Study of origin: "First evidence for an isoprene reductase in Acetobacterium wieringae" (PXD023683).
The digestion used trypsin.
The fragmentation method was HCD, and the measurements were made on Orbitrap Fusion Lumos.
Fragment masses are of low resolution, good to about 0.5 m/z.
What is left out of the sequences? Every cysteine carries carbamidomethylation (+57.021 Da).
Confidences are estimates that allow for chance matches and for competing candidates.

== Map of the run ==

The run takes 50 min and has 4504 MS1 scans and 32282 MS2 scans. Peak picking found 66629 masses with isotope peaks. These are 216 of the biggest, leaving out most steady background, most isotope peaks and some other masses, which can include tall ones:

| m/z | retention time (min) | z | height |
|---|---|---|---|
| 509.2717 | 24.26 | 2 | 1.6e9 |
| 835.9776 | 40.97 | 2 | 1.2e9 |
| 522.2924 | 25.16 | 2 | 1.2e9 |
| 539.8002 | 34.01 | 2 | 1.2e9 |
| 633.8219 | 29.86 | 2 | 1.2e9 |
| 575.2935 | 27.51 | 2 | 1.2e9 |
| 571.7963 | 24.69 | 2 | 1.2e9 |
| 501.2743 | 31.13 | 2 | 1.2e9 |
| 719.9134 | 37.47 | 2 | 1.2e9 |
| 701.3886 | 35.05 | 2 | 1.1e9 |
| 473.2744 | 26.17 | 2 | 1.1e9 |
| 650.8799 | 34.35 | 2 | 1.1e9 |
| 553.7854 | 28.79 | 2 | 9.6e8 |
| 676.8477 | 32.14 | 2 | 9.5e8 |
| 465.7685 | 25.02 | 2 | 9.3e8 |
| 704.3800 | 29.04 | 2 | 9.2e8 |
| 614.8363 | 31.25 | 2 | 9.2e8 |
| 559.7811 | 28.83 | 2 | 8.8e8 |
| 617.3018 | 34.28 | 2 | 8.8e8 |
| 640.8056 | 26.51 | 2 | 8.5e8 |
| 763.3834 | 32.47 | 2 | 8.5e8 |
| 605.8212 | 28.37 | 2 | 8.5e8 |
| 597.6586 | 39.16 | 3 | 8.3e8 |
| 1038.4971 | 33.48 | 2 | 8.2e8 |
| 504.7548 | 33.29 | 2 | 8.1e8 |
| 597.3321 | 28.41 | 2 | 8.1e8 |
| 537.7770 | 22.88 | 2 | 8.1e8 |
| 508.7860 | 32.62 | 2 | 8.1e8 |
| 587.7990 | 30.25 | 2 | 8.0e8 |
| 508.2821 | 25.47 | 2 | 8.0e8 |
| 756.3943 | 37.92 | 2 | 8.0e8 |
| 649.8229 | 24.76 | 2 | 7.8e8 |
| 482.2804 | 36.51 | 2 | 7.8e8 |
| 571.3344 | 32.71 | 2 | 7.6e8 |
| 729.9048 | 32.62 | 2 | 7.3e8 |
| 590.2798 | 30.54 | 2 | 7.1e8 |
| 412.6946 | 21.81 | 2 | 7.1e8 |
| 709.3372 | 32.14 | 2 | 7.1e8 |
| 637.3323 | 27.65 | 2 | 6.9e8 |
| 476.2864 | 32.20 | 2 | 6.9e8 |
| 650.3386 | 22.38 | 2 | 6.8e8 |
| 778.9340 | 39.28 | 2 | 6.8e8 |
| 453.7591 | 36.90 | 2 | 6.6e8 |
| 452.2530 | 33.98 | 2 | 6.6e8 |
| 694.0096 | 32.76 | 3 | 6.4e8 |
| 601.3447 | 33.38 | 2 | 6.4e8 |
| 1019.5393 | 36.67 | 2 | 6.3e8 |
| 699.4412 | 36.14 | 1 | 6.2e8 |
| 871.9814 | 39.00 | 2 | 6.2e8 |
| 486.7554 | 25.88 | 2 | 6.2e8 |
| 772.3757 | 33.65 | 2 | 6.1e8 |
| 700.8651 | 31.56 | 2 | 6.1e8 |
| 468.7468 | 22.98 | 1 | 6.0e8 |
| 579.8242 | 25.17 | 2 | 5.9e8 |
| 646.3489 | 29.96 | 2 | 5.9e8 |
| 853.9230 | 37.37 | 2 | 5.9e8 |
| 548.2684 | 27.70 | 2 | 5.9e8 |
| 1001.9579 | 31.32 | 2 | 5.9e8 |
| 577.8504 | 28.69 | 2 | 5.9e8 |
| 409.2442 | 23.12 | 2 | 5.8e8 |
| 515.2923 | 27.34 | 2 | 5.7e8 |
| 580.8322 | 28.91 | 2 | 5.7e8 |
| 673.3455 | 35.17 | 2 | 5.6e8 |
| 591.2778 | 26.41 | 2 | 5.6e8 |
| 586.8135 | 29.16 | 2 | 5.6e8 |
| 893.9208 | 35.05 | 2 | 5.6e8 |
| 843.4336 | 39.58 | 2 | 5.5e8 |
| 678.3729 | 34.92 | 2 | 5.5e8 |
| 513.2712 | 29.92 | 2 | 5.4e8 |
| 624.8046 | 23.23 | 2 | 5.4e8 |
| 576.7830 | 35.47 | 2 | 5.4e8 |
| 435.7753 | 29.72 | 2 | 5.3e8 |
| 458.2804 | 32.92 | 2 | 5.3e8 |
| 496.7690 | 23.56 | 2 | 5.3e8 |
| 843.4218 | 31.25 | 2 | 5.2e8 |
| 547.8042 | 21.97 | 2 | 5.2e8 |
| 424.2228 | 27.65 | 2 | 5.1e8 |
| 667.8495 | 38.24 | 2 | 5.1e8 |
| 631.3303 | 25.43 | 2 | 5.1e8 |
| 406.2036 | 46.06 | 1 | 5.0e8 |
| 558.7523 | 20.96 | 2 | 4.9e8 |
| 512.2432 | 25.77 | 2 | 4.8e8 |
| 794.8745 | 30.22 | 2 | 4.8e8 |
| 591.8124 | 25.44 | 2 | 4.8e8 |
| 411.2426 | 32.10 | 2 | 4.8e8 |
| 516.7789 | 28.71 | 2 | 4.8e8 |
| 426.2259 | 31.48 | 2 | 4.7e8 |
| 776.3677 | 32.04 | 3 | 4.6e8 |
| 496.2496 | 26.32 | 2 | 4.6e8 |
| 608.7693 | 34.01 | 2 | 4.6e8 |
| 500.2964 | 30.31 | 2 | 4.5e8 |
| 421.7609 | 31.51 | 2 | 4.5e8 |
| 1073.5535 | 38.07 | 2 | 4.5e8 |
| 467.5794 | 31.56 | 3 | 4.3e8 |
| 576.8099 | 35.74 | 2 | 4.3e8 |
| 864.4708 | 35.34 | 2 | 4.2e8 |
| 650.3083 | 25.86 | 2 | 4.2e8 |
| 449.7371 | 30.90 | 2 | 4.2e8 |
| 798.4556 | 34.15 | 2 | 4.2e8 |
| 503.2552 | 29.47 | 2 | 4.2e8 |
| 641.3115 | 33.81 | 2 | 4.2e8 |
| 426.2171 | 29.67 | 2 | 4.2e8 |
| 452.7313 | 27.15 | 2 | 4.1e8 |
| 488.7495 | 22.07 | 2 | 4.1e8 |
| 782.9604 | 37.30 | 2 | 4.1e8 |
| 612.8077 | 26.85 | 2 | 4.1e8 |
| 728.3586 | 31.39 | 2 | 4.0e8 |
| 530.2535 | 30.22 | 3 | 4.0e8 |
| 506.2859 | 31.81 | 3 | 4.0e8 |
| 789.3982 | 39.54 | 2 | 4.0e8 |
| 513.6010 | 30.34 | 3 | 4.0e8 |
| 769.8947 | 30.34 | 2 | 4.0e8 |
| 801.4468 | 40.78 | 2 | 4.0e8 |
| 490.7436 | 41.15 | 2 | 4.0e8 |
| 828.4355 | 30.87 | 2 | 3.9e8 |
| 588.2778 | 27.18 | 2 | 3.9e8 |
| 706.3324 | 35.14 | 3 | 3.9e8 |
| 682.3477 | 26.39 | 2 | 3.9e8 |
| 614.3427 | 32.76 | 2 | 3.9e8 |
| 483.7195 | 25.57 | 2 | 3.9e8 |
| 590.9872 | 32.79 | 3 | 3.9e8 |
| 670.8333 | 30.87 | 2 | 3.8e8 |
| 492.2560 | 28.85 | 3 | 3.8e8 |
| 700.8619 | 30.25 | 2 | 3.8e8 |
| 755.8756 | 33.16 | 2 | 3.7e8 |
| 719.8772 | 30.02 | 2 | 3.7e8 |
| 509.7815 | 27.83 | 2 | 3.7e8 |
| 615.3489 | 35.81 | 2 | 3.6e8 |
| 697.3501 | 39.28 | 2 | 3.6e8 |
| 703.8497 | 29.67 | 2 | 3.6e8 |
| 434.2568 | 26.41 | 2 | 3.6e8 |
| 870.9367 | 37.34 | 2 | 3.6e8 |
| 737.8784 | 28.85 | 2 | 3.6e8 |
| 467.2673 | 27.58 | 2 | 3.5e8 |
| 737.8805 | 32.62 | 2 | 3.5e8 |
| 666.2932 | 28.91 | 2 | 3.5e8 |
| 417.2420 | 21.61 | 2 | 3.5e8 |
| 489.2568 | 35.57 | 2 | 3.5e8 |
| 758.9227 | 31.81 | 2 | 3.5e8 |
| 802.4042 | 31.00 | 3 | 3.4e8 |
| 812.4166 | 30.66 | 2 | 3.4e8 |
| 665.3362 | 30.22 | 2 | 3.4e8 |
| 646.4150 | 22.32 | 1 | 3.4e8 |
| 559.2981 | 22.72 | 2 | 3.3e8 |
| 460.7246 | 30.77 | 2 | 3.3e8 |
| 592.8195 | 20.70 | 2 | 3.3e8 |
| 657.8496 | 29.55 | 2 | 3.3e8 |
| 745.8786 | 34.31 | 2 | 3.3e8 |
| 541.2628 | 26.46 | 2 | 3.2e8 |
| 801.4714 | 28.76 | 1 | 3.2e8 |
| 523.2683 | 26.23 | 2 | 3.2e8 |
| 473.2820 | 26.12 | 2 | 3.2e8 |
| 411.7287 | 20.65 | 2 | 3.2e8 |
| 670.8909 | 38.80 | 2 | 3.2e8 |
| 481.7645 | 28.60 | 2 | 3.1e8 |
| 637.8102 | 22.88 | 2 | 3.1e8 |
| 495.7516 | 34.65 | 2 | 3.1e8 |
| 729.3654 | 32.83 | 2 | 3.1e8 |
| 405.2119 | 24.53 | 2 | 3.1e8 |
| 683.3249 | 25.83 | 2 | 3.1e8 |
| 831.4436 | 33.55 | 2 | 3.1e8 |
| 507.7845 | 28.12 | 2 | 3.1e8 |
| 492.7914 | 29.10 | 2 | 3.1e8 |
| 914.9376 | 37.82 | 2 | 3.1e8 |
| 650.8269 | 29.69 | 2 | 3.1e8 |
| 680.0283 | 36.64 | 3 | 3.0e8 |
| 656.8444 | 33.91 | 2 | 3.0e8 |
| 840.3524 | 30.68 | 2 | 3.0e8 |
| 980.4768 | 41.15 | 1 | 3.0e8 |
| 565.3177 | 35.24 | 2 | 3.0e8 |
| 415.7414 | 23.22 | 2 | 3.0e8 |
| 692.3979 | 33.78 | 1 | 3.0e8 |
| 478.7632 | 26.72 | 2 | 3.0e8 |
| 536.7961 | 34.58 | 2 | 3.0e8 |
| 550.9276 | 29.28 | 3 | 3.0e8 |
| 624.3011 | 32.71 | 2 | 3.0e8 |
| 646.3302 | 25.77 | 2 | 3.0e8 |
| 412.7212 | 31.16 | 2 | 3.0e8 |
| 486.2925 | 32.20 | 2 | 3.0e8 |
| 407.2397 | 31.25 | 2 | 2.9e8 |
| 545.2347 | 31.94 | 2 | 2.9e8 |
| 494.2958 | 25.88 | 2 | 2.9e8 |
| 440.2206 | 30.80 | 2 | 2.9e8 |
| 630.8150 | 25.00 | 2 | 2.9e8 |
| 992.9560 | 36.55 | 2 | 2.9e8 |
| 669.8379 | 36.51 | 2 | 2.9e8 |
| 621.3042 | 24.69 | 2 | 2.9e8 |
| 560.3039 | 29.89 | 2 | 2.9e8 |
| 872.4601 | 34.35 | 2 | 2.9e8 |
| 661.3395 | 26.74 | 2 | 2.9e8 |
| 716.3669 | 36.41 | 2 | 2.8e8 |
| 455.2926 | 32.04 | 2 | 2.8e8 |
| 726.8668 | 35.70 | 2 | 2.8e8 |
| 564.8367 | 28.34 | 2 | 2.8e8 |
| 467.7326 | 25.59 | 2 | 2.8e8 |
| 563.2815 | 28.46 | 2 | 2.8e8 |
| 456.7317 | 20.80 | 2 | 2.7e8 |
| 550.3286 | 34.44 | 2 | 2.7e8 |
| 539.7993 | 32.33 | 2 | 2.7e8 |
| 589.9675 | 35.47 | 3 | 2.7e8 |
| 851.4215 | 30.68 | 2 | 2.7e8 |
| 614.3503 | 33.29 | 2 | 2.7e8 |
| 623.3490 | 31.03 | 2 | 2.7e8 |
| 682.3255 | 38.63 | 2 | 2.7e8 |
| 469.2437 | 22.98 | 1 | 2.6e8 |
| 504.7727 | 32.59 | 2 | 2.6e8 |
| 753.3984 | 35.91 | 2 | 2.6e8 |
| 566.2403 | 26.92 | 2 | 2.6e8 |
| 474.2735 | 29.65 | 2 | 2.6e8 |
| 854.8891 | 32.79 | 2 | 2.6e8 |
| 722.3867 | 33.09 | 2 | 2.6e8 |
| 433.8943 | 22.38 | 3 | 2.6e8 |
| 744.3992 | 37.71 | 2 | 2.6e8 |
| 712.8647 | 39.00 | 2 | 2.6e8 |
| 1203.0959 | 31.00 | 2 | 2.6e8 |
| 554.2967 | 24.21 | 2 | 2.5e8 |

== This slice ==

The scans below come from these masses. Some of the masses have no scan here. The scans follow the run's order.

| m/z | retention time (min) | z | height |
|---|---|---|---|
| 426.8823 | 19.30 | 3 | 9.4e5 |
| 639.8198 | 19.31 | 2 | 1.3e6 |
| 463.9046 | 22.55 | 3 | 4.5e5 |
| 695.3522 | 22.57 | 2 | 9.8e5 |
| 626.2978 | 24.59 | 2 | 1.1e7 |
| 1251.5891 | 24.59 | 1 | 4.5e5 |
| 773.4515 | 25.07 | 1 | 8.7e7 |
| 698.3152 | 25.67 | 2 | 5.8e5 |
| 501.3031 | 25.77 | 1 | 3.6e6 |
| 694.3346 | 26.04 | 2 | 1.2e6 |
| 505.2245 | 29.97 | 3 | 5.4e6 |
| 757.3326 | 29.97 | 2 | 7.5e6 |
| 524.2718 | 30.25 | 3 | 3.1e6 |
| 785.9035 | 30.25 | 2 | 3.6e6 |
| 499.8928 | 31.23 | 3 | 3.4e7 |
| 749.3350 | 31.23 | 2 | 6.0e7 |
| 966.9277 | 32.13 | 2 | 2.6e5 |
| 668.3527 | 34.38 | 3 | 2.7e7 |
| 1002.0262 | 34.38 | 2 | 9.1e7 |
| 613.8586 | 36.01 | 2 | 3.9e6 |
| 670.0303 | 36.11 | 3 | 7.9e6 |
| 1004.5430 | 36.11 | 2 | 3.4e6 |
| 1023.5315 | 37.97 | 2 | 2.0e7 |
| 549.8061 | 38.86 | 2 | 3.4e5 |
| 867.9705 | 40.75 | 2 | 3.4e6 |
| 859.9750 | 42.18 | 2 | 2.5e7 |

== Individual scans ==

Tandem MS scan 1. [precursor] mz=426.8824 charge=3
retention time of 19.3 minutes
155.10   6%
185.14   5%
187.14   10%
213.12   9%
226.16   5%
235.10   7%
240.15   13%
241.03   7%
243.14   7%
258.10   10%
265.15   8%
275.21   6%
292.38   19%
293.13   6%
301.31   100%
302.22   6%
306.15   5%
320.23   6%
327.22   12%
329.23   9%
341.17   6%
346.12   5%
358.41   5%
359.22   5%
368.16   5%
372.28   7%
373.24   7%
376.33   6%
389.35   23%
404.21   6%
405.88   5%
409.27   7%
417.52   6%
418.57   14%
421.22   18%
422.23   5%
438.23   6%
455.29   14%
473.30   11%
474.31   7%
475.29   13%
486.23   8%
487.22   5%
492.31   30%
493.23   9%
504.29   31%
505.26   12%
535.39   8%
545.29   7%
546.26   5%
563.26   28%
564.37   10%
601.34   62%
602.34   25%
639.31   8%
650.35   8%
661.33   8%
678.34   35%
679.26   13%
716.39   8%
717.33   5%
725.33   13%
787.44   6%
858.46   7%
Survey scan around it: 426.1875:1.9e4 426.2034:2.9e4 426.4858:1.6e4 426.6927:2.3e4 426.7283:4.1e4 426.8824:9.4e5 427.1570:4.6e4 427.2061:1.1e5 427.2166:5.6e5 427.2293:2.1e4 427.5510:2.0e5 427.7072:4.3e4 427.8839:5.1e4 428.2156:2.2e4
Match: KEYAADPDNKK, 0.99
Fragment ions: 240.15 b2-18; 258.10 b2; 275.21 y2; 292.38 y5-18^2; 301.31 y5^2; 372.28 y3-17; 389.35 y3; 404.21 b3-17; 421.22 b3; 422.23 b3 isotope; 475.29 b4-17; 486.23 y4-18; 492.31 b4; 493.23 b4 isotope; 504.29 y4; 505.26 y4 isotope; 545.29 b5-18; 563.26 b5; 564.37 b5 isotope; 601.34 y5; 602.34 y5 isotope; 661.33 b6-17; 678.34 b6; 679.26 b6 isotope; 716.39 y6; 787.44 y7; 858.46 y8

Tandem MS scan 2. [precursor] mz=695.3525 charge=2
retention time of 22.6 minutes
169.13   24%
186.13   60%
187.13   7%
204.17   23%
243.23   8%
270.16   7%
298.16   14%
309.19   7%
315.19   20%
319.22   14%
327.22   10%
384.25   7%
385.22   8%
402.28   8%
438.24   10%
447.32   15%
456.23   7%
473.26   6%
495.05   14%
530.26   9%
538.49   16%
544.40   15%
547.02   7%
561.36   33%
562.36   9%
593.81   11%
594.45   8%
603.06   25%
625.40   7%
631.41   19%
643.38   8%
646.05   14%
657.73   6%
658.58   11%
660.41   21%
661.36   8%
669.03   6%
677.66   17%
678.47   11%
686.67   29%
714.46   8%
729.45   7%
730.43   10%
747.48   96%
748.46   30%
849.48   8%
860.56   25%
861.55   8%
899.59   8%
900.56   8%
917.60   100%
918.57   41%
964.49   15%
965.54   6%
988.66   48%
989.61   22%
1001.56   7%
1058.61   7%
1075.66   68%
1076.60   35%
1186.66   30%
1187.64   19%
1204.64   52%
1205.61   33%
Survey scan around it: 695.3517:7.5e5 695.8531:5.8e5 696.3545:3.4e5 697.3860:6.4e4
Match: GQESAGISVNKDGK, 0.99
Fragment ions: 169.13 b2-17; 186.13 b2; 204.17 y2; 298.16 b3-17; 315.19 b3; 319.22 y3; 384.25 b4-18; 385.22 b4-17; 402.28 b4; 447.32 y4; 456.23 b5-17; 473.26 b5; 495.05 y10^2; 530.26 b6; 538.49 y11^2; 544.40 y5-17; 561.36 y5; 562.36 y5 isotope; 593.81 b12^2 or y12-18^2; 603.06 y12^2; 625.40 b7-18; 660.41 y6; 661.36 y6 isotope; 686.67 prec-18^2; 729.45 y7-18; 730.43 b8; 747.48 y7; 748.46 y7 isotope; 860.56 y8; 861.55 y8 isotope; 899.59 y9-18; 900.56 y9-17; 917.60 y9; 918.57 y9 isotope; 988.66 y10; 989.61 y10 isotope; 1058.61 y11-17; 1075.66 y11; 1076.60 y11 isotope; 1186.66 b12; 1204.64 y12; 1205.61 y12 isotope

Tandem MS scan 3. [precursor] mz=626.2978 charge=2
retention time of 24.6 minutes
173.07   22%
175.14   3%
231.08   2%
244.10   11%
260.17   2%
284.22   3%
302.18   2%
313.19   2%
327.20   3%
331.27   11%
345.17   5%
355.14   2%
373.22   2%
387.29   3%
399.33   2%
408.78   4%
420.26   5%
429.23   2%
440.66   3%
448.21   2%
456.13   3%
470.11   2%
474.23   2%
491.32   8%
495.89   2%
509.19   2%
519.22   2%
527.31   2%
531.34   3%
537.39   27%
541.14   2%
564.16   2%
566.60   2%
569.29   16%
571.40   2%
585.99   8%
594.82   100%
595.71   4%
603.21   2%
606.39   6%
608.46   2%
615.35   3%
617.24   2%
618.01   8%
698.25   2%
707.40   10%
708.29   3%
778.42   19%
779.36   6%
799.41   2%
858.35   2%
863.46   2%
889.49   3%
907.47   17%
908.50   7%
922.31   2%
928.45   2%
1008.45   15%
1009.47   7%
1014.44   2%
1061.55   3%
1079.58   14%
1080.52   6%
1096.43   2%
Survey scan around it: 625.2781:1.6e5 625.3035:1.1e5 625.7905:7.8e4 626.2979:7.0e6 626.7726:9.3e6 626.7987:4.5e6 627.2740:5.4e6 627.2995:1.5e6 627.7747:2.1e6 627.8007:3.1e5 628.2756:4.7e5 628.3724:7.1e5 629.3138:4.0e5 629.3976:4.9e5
Match: TAATEATDACIK, 0.99
Fragment ions: 173.07 b2; 244.10 b3; 327.20 b4-18; 345.17 b4; 420.26 y3; 491.32 y4; 527.31 b6-18; 606.39 y5; 707.40 y6; 708.29 y6 isotope; 778.42 y7; 779.36 y7 isotope; 889.49 y8-18; 907.47 y8; 908.50 y8 isotope; 1008.45 y9; 1009.47 y9 isotope; 1061.55 y10-18; 1079.58 y10; 1080.52 y10 isotope

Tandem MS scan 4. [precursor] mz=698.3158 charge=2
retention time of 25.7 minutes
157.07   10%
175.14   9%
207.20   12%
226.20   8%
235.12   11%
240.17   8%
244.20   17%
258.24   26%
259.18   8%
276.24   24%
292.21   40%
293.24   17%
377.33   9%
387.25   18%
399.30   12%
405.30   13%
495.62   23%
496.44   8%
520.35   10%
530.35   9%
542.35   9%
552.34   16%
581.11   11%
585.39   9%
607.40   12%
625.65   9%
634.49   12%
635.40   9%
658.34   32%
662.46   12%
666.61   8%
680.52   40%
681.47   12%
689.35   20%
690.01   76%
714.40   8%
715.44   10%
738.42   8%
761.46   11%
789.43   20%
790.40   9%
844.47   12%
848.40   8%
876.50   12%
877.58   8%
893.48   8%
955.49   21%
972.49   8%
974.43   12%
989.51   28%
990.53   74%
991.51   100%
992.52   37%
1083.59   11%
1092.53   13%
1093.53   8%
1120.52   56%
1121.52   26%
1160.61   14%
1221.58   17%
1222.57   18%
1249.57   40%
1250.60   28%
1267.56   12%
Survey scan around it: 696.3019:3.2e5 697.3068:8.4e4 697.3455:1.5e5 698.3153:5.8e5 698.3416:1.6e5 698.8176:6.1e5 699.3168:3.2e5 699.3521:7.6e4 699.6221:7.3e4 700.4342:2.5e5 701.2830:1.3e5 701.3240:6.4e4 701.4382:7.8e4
Match: RIEMQMSDEEK, 0.99
Fragment ions: 276.24 y2; 387.25 y3-18; 399.30 b3; 405.30 y3; 520.35 y4; 530.35 b4; 607.40 y5; 658.34 b5; 689.35 prec-18^2; 738.42 y6; 761.46 a6; 789.43 b6; 790.40 b6 isotope; 848.40 y7-18; 876.50 b7; 877.58 b7 isotope; 974.43 b8-17; 991.51 b8; 992.52 b8 isotope; 1092.53 a9; 1120.52 b9; 1121.52 b9 isotope; 1221.58 y10-18 or a10; 1222.57 y10-17; 1249.57 b10; 1250.60 b10 isotope

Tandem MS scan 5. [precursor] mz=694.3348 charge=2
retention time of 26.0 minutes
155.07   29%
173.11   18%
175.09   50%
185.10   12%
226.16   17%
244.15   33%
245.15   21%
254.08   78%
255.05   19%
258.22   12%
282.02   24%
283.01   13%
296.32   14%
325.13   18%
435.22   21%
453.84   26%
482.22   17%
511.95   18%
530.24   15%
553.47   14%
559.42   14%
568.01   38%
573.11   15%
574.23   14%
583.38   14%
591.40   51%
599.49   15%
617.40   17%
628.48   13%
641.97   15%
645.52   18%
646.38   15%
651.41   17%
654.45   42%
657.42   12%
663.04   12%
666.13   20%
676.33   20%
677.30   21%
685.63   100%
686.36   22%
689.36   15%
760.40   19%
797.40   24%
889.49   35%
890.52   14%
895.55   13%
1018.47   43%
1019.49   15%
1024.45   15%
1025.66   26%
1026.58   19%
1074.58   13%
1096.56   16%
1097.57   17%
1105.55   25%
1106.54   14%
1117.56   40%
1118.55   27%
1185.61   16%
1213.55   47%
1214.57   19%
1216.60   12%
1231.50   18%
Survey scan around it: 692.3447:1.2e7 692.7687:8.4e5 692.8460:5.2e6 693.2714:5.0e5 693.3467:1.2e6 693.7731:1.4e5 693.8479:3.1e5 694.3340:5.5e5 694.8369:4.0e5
Match: GPVVEEADRMER, 0.99
Fragment ions: 155.07 b2; 175.09 y1; 226.16 a3; 254.08 b3; 325.13 a4; 435.22 y3; 453.84 y7^2; 482.22 b5; 568.01 y9^2; 591.40 y4; 617.40 y10^2; 666.13 y11^2; 685.63 prec-18^2; 797.40 b8; 1018.47 y8-17; 1019.49 y8-17 isotope; 1185.61 a11; 1213.55 b11; 1214.57 b11 isotope; 1216.60 y10-17

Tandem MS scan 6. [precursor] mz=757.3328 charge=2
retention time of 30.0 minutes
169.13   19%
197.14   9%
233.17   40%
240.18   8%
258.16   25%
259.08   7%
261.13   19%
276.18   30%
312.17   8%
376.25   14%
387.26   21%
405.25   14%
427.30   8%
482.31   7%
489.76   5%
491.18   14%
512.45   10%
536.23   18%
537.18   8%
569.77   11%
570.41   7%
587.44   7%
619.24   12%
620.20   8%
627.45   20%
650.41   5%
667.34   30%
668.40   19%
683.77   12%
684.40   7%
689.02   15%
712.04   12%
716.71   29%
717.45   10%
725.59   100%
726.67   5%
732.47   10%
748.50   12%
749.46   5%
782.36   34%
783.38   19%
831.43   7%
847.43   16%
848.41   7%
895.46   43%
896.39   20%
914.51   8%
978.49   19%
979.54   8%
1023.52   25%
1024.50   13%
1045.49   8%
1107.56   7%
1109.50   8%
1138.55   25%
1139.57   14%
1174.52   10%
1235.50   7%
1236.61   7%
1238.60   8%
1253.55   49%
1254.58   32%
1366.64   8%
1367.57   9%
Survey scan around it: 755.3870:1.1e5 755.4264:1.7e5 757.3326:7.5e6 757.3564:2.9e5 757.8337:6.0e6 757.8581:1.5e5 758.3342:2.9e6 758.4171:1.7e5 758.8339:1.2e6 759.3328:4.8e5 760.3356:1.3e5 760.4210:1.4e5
Match: M(+15.99)LDDKLDMMEEK, 0.99
Fragment ions: 233.17 a2; 258.16 y2-18; 261.13 b2; 276.18 y2; 376.25 b3; 387.26 y3-18; 405.25 y3; 489.76 b8^2; 491.18 b4; 512.45 y8^2; 536.23 y4; 537.18 y4 isotope; 569.77 y9^2; 619.24 b5; 627.45 y10^2; 650.41 y5-17; 667.34 y5; 683.77 y11^2; 732.47 b6; 748.50 prec-18^2; 782.36 y6; 783.38 y6 isotope; 847.43 b7; 848.41 b7 isotope; 895.46 y7; 896.39 y7 isotope; 978.49 b8; 979.54 b8 isotope; 1023.52 y8; 1024.50 y8 isotope; 1109.50 b9; 1138.55 y9; 1139.57 y9 isotope; 1235.50 y10-18; 1238.60 b10; 1253.55 y10; 1254.58 y10 isotope; 1366.64 y11; 1367.57 b11

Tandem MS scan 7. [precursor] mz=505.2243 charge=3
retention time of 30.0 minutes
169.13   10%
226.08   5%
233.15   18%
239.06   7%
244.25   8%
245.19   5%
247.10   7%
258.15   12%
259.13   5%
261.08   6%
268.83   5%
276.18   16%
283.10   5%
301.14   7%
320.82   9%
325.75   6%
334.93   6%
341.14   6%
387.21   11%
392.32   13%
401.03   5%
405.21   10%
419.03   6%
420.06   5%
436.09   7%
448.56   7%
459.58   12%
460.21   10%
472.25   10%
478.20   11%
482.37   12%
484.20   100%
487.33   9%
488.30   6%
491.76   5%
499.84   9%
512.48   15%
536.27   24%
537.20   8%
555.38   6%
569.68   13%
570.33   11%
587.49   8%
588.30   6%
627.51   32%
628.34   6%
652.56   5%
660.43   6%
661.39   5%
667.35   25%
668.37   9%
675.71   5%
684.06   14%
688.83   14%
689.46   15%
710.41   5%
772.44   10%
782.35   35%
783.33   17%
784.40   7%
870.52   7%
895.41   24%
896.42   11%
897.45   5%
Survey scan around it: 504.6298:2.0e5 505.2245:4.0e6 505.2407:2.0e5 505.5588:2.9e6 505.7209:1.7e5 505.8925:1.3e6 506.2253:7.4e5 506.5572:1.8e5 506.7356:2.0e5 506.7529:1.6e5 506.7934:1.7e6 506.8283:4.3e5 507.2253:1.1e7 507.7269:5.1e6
The same neutral mass as scan 6, at another charge and at about the same time. The peaks in common include scan 6's y4, y5, y6, y7, y8^2, y9^2, y10^2 and y11^2.
Match: M(+15.99)LDDKLDMMEEK, 0.99
Fragment ions: 233.15 a2; 258.15 y2-18; 261.08 b2; 276.18 y2; 387.21 y3-18; 405.21 y3; 512.48 y8^2; 536.27 y4; 537.20 y4 isotope; 555.38 b9^2; 569.68 y9^2; 627.51 y10^2; 667.35 y5; 668.37 y5 isotope; 684.06 y11^2; 782.35 y6; 783.33 y6 isotope; 895.41 y7; 896.42 y7 isotope

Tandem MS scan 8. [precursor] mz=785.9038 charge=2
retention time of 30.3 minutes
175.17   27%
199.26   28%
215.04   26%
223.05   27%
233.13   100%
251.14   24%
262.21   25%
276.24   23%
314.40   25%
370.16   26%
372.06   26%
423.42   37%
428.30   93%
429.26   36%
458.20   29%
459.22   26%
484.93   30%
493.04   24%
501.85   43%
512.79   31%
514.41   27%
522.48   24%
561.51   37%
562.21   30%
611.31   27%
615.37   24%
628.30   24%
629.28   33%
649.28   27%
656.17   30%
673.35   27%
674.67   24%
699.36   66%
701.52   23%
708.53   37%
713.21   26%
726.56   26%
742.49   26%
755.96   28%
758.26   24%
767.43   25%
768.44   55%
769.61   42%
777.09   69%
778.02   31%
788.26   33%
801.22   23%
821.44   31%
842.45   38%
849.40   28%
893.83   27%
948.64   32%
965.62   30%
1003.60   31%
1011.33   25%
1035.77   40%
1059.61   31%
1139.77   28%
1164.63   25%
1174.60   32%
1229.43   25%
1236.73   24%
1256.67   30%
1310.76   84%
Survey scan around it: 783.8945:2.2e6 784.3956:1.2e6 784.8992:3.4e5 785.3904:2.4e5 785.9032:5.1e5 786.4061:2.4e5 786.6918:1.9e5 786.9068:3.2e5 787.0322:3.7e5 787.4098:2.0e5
Match: FISEEEKTAIFEK, 0.95
Fragment ions: 276.24 y2; 423.42 y3; 656.17 y11^2; 708.53 y6; 777.09 prec-18^2; 965.62 y8; 1310.76 y11

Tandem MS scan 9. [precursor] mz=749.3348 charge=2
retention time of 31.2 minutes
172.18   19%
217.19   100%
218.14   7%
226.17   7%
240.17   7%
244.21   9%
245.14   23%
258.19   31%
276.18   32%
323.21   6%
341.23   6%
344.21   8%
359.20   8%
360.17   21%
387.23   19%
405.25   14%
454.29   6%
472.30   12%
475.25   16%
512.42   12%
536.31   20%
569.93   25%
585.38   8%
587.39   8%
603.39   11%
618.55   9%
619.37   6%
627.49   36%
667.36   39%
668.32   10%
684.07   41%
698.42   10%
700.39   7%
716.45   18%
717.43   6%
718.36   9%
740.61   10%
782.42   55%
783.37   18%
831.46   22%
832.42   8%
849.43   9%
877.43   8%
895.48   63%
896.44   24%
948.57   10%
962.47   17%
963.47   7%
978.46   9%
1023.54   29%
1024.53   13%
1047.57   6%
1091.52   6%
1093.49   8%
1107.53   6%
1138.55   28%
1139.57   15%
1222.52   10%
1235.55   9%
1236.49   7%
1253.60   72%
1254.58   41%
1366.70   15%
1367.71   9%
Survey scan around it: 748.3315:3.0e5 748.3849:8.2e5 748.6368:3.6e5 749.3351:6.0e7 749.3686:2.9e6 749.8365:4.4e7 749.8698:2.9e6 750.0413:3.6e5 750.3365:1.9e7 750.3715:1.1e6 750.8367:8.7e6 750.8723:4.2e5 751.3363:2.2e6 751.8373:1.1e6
Against scan 6, the neutral mass is about 16.00 Da lighter. Recurring here: scan 6's y8, y8^2, y9, y9^2, y10, y10^2, y11 and y11^2. Moved by the same mass: scan 6's b2 to 245.14, b3 to 360.17, b4 to 475.25, b5 to 603.39, b6 to 716.45.
Match: MLDDKLDMMEEK, 0.99
Fragment ions: 217.19 a2; 245.14 b2; 258.19 y2-18; 276.18 y2; 360.17 b3; 387.23 y3-18; 405.25 y3; 475.25 b4; 512.42 y8^2; 536.31 y4; 569.93 y9^2; 585.38 b5-18; 603.39 b5; 627.49 y10^2; 667.36 y5; 668.32 y5 isotope; 684.07 y11^2; 698.42 b6-18; 716.45 b6; 717.43 b6 isotope; 740.61 prec-18^2; 782.42 y6; 783.37 y6 isotope; 831.46 b7; 832.42 b7 isotope; 877.43 y7-18; 895.48 y7; 896.44 y7 isotope; 962.47 b8; 963.47 b8 isotope; 1023.54 y8; 1024.53 y8 isotope; 1093.49 b9; 1138.55 y9; 1139.57 y9 isotope; 1222.52 b10; 1235.55 y10-18; 1253.60 y10; 1254.58 y10 isotope; 1366.70 y11; 1367.71 y11 isotope

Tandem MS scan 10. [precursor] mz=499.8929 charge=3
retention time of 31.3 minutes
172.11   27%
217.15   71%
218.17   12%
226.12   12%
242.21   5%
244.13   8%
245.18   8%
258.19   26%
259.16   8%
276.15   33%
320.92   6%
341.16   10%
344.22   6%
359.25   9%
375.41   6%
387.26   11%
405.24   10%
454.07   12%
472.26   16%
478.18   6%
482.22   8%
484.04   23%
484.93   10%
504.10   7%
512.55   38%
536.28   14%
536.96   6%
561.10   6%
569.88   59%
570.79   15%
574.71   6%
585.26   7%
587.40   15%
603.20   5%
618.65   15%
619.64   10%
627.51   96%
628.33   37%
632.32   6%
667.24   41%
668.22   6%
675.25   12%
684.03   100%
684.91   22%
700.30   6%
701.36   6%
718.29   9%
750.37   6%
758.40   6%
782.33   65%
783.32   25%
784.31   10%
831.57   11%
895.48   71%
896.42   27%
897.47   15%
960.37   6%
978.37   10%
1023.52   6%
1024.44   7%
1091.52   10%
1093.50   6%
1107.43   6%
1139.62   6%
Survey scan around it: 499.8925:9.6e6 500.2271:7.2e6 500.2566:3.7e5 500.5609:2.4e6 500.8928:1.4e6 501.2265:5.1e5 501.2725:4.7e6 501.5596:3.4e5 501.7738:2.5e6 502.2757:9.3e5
The same neutral mass as scan 9, at another charge and at about the same time. The peaks in common include that scan's y5, y6, y7, y8, y8^2, y9^2, y10^2 and y11^2.
Match: MLDDKLDMMEEK, 0.99
Fragment ions: 217.15 a2; 245.18 b2; 258.19 y2-18; 276.15 y2; 387.26 y3-18; 405.24 y3; 482.22 b8^2; 512.55 y8^2; 536.28 y4; 569.88 y9^2; 585.26 b5-18; 603.20 b5; 627.51 y10^2; 667.24 y5; 668.22 y5 isotope; 684.03 y11^2; 782.33 y6; 783.32 y6 isotope; 895.48 y7; 896.42 y7 isotope; 1023.52 y8; 1093.50 b9

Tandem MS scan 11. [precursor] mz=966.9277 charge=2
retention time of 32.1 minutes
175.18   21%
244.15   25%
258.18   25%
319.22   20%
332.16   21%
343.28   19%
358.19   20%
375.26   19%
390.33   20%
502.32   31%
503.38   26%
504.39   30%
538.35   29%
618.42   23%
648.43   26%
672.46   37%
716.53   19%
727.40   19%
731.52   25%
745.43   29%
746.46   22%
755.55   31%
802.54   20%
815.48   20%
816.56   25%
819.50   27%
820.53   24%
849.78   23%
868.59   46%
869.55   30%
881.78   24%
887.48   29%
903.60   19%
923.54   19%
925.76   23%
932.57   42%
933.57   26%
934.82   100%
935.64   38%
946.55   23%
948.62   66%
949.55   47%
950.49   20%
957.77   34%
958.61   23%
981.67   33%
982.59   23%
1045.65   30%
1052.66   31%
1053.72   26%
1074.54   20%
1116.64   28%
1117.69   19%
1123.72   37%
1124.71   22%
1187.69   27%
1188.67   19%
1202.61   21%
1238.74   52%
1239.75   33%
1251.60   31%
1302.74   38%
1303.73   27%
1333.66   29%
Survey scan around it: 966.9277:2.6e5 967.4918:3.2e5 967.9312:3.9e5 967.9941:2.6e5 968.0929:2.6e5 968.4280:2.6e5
Match: INDQEMQQMNYYVEK, 0.90
Fragment ions: 258.18 y2-18; 343.28 b3; 358.19 y3-17; 375.26 y3; 538.35 y4; 815.48 y6; 946.55 y7; 957.77 prec-18^2; 1074.54 y8; 1202.61 y9; 1333.66 y10

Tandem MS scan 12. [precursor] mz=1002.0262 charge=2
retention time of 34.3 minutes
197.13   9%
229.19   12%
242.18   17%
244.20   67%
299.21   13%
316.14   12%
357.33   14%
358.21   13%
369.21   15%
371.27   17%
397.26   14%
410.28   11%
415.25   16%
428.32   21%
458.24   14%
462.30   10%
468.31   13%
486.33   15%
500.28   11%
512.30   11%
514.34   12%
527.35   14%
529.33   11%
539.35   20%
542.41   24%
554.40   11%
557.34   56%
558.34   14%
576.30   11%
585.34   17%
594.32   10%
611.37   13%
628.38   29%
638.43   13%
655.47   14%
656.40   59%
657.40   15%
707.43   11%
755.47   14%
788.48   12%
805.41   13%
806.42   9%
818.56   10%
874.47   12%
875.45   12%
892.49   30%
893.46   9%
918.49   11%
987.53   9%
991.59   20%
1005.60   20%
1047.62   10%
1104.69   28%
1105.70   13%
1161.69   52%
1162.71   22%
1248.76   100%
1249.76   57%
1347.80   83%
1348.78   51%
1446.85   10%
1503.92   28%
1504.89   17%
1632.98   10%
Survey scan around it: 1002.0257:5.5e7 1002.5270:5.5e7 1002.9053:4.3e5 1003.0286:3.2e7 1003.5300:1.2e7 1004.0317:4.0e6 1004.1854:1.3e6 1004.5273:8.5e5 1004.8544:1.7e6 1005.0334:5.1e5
Match: AAVEEGVVSGGGTAYINAIPK, 0.99
Fragment ions: 242.18 b3; 244.20 y2; 357.33 y3; 371.27 b4; 410.28 y4-18; 428.32 y4; 500.28 b5; 529.33 a6; 539.35 b6-18; 542.41 y5; 557.34 b6; 558.34 b6 isotope; 628.38 a7; 638.43 b7-18 or y6-17; 655.47 y6; 656.40 b7; 657.40 b7 isotope; 755.47 b8; 818.56 y7; 1047.62 y10; 1104.69 y11; 1105.70 y11 isotope; 1161.69 y12; 1162.71 y12 isotope; 1248.76 y13; 1249.76 y13 isotope; 1347.80 y14; 1446.85 y15; 1503.92 y16; 1504.89 y16 isotope; 1632.98 y17

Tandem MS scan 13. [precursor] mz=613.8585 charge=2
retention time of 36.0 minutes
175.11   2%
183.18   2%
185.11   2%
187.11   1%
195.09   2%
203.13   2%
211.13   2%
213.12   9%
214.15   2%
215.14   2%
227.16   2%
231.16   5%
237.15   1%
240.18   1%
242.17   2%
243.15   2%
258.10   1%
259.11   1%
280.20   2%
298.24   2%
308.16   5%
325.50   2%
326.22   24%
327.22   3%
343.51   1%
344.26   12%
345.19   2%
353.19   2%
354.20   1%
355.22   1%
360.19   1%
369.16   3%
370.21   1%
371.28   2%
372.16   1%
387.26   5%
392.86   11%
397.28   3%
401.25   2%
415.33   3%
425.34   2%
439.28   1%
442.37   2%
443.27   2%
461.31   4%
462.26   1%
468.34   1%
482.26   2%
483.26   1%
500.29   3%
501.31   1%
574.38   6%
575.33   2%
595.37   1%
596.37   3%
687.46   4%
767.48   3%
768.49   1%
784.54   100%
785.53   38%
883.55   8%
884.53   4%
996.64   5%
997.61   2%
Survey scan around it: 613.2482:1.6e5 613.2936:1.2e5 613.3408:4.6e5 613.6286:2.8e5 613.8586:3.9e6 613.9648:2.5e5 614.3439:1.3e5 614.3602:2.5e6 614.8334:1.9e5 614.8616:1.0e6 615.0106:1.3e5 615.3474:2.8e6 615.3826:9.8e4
Match: ETLVPLITGQR, 0.99
Fragment ions: 175.11 y1; 213.12 b2-18; 231.16 b2; 326.22 b3-18; 344.26 b3; 392.86 y7^2; 415.33 a4; 425.34 b4-18; 461.31 y4; 462.26 y4 isotope; 574.38 y5; 575.33 y5 isotope; 687.46 y6; 767.48 y7-17; 768.49 y7-17 isotope; 784.54 y7; 785.53 y7 isotope; 883.55 y8; 884.53 y8 isotope; 996.64 y9; 997.61 y9 isotope

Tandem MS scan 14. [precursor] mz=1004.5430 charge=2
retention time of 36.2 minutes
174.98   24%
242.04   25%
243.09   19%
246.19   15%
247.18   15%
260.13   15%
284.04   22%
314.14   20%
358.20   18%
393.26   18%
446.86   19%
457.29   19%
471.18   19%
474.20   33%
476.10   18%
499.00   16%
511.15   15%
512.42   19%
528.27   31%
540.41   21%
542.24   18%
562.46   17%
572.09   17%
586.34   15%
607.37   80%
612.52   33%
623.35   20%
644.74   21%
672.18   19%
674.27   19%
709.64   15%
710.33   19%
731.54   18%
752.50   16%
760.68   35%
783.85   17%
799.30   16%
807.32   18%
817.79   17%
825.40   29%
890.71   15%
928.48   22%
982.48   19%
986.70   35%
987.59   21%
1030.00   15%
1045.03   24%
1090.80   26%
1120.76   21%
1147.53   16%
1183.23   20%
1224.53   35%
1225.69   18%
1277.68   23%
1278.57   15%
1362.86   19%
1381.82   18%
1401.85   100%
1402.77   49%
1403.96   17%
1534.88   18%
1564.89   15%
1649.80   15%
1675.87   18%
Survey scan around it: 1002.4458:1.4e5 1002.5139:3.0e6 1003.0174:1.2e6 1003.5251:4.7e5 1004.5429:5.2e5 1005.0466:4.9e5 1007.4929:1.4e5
Match: LQVEHPITEMVTGVDIVK, 0.90
Fragment ions: 242.04 b2; 246.19 y2; 457.29 y4-17; 474.20 y4; 607.37 b5; 731.54 y7; 799.30 b7-18; 825.40 b15^2 or y15-18^2; 1090.80 y10; 1277.68 b11; 1278.57 b11 isotope; 1401.85 y13; 1402.77 y13 isotope; 1534.88 b14; 1649.80 b15

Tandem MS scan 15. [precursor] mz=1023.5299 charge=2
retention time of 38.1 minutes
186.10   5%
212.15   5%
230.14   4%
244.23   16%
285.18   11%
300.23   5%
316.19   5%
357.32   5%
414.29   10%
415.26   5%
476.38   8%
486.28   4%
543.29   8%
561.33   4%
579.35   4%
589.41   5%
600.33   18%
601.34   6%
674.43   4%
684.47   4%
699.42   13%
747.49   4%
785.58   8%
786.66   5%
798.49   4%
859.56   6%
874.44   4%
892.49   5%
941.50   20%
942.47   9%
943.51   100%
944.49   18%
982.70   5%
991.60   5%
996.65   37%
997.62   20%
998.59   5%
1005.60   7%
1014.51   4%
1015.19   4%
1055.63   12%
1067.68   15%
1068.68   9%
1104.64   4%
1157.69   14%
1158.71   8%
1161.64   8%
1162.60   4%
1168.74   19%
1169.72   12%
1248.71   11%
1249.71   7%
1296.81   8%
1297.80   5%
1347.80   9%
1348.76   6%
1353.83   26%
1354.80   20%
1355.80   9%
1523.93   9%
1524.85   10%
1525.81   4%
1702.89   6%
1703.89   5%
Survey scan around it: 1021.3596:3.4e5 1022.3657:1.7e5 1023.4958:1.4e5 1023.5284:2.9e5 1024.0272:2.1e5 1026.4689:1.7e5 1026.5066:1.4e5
Compared with scan 12, this peptide measures about 43.01 Da heavier. Recurring here: that scan's y2, y3, y11, y12, y13 and y14. Moved by the same mass: scan 12's b3 to 285.18, b4 to 414.29, b5 to 543.29, b6 to 600.33, b7 to 699.42.
Match: (+43.01)-AAVEEGVVSGGGTAYINAIPK, 0.90
Fragment ions: 186.10 b2; 244.23 y2; 285.18 b3; 357.32 y3; 414.29 b4; 543.29 b5; 600.33 b6; 601.34 b6 isotope; 674.43 y14^2; 699.42 b7; 798.49 b8; 1014.51 prec-18^2; 1104.64 y11; 1157.69 b13; 1158.71 b13 isotope; 1161.64 y12; 1162.60 y12 isotope; 1248.71 y13; 1249.71 y13 isotope; 1347.80 y14; 1348.76 y14 isotope

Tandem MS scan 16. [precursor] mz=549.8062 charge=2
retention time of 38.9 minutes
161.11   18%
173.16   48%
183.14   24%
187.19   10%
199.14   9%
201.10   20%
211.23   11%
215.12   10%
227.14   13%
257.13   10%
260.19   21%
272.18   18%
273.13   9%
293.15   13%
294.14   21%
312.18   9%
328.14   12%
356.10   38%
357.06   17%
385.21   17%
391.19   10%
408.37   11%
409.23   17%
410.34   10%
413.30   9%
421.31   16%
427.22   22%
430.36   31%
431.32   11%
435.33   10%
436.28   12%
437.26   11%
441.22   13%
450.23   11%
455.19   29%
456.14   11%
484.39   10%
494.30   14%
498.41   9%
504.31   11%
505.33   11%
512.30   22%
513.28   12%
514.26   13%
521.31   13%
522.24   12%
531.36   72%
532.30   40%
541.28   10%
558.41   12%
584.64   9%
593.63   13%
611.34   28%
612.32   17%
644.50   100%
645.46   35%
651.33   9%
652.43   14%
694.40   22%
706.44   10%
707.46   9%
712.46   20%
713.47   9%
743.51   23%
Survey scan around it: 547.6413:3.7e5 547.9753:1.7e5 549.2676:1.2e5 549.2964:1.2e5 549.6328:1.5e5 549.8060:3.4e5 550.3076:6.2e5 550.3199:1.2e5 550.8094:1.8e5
Match: (-17.03)-QDEVLTGIIK, 0.99
Fragment ions: 199.14 a2; 227.14 b2; 260.19 y2; 328.14 a3; 356.10 b3; 413.30 y4-17; 427.22 a4; 430.36 y4; 431.32 y4 isotope; 455.19 b4; 456.14 b4 isotope; 531.36 y5; 644.50 y6; 645.46 y6 isotope; 651.33 b6-18; 743.51 y7

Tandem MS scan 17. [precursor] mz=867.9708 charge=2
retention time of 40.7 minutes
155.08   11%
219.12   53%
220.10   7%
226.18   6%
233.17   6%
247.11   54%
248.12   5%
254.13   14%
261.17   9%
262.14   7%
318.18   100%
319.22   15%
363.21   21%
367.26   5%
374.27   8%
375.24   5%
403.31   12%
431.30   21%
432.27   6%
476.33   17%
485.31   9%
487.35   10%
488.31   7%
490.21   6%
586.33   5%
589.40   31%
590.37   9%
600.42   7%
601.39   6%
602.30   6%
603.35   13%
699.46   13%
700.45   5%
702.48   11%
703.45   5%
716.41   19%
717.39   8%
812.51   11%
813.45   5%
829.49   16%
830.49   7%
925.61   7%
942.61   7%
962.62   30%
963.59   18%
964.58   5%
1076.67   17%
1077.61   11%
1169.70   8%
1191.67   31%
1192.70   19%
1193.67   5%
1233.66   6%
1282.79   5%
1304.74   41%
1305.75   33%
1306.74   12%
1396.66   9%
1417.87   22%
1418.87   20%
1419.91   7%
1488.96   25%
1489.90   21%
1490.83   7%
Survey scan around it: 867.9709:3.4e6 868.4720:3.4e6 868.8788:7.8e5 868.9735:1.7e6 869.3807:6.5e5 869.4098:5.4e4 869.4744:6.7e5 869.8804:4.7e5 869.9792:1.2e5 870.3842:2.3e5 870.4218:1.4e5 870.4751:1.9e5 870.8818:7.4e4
Match: M(+15.99)VAILDNPYILITDK, 0.99
Fragment ions: 219.12 a2; 247.11 b2; 318.18 b3; 363.21 y3; 403.31 a4; 431.30 b4; 432.27 b4 isotope; 476.33 y4; 589.40 y5; 590.37 y5 isotope; 702.48 y6; 703.45 y6 isotope; 962.62 y8; 963.59 y8 isotope; 1076.67 y9; 1077.61 y9 isotope; 1191.67 y10; 1192.70 y10 isotope; 1304.74 y11; 1305.75 y11 isotope; 1417.87 y12; 1418.87 y12 isotope; 1488.96 y13; 1489.90 y13 isotope

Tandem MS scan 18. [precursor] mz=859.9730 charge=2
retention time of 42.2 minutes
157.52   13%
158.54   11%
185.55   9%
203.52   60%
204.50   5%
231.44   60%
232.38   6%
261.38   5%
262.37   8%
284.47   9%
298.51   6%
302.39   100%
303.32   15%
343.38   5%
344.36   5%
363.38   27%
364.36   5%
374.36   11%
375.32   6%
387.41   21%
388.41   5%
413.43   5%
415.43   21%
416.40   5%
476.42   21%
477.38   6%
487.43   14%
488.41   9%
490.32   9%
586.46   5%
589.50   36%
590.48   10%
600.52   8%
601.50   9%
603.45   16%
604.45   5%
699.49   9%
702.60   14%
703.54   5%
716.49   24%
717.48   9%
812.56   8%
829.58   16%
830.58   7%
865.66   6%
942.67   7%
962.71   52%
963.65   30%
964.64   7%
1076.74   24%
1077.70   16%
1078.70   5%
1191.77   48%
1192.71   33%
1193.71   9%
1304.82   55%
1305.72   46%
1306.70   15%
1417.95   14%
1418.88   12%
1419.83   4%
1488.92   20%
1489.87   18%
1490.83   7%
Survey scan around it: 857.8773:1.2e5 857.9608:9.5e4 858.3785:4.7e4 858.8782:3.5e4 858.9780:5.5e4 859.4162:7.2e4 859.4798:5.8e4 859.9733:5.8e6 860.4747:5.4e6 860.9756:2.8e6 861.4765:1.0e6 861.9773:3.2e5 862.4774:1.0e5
Compared with scan 17, this peptide measures about 16.00 Da lighter. The peaks in common include scan 17's y5, y6, y8, y9, y10, y11, y12 and y13. Shifted by that mass: that scan's b2 to 231.44, b3 to 302.39, b4 to 415.43.
Match: MVAILDNPYILITDK, 0.99
Fragment ions: 231.44 b2; 262.37 y2; 302.39 b3; 363.38 y3; 364.36 y3 isotope; 387.41 a4; 415.43 b4; 416.40 b4 isotope; 476.42 y4; 477.38 y4 isotope; 589.50 y5; 590.48 y5 isotope; 702.60 y6; 703.54 y6 isotope; 865.66 y7; 962.71 y8; 963.65 y8 isotope; 1076.74 y9; 1077.70 y9 isotope; 1191.77 y10; 1192.71 y10 isotope; 1304.82 y11; 1305.72 y11 isotope; 1417.95 y12; 1418.88 y12 isotope; 1488.92 y13; 1489.87 y13 isotope

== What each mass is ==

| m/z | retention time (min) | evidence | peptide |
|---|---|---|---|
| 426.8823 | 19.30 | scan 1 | KEYAADPDNKK |
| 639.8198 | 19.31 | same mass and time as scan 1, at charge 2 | KEYAADPDNKK |
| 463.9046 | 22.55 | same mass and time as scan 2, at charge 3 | GQESAGISVNKDGK |
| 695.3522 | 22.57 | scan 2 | GQESAGISVNKDGK |
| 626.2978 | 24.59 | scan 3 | TAATEATDACIK |
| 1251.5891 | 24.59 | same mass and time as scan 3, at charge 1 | TAATEATDACIK |
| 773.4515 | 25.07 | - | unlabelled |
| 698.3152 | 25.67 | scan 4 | RIEMQMSDEEK |
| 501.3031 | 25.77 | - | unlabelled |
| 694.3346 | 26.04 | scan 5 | GPVVEEADRMER |
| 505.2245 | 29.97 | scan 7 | M(+15.99)LDDKLDMMEEK |
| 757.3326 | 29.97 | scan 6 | M(+15.99)LDDKLDMMEEK |
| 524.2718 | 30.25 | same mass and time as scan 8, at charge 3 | FISEEEKTAIFEK |
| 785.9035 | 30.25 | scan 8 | FISEEEKTAIFEK |
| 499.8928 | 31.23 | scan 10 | MLDDKLDMMEEK |
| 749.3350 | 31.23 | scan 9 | MLDDKLDMMEEK |
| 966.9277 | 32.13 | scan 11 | INDQEMQQMNYYVEK |
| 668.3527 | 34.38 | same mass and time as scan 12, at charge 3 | AAVEEGVVSGGGTAYINAIPK |
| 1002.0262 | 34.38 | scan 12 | AAVEEGVVSGGGTAYINAIPK |
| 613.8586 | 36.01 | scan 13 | ETLVPLITGQR |
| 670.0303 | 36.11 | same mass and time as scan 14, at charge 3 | LQVEHPITEMVTGVDIVK |
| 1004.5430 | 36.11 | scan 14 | LQVEHPITEMVTGVDIVK |
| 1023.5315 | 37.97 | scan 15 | (+43.01)-AAVEEGVVSGGGTAYINAIPK |
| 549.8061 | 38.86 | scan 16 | (-17.03)-QDEVLTGIIK |
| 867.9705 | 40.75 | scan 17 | M(+15.99)VAILDNPYILITDK |
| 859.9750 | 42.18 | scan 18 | MVAILDNPYILITDK |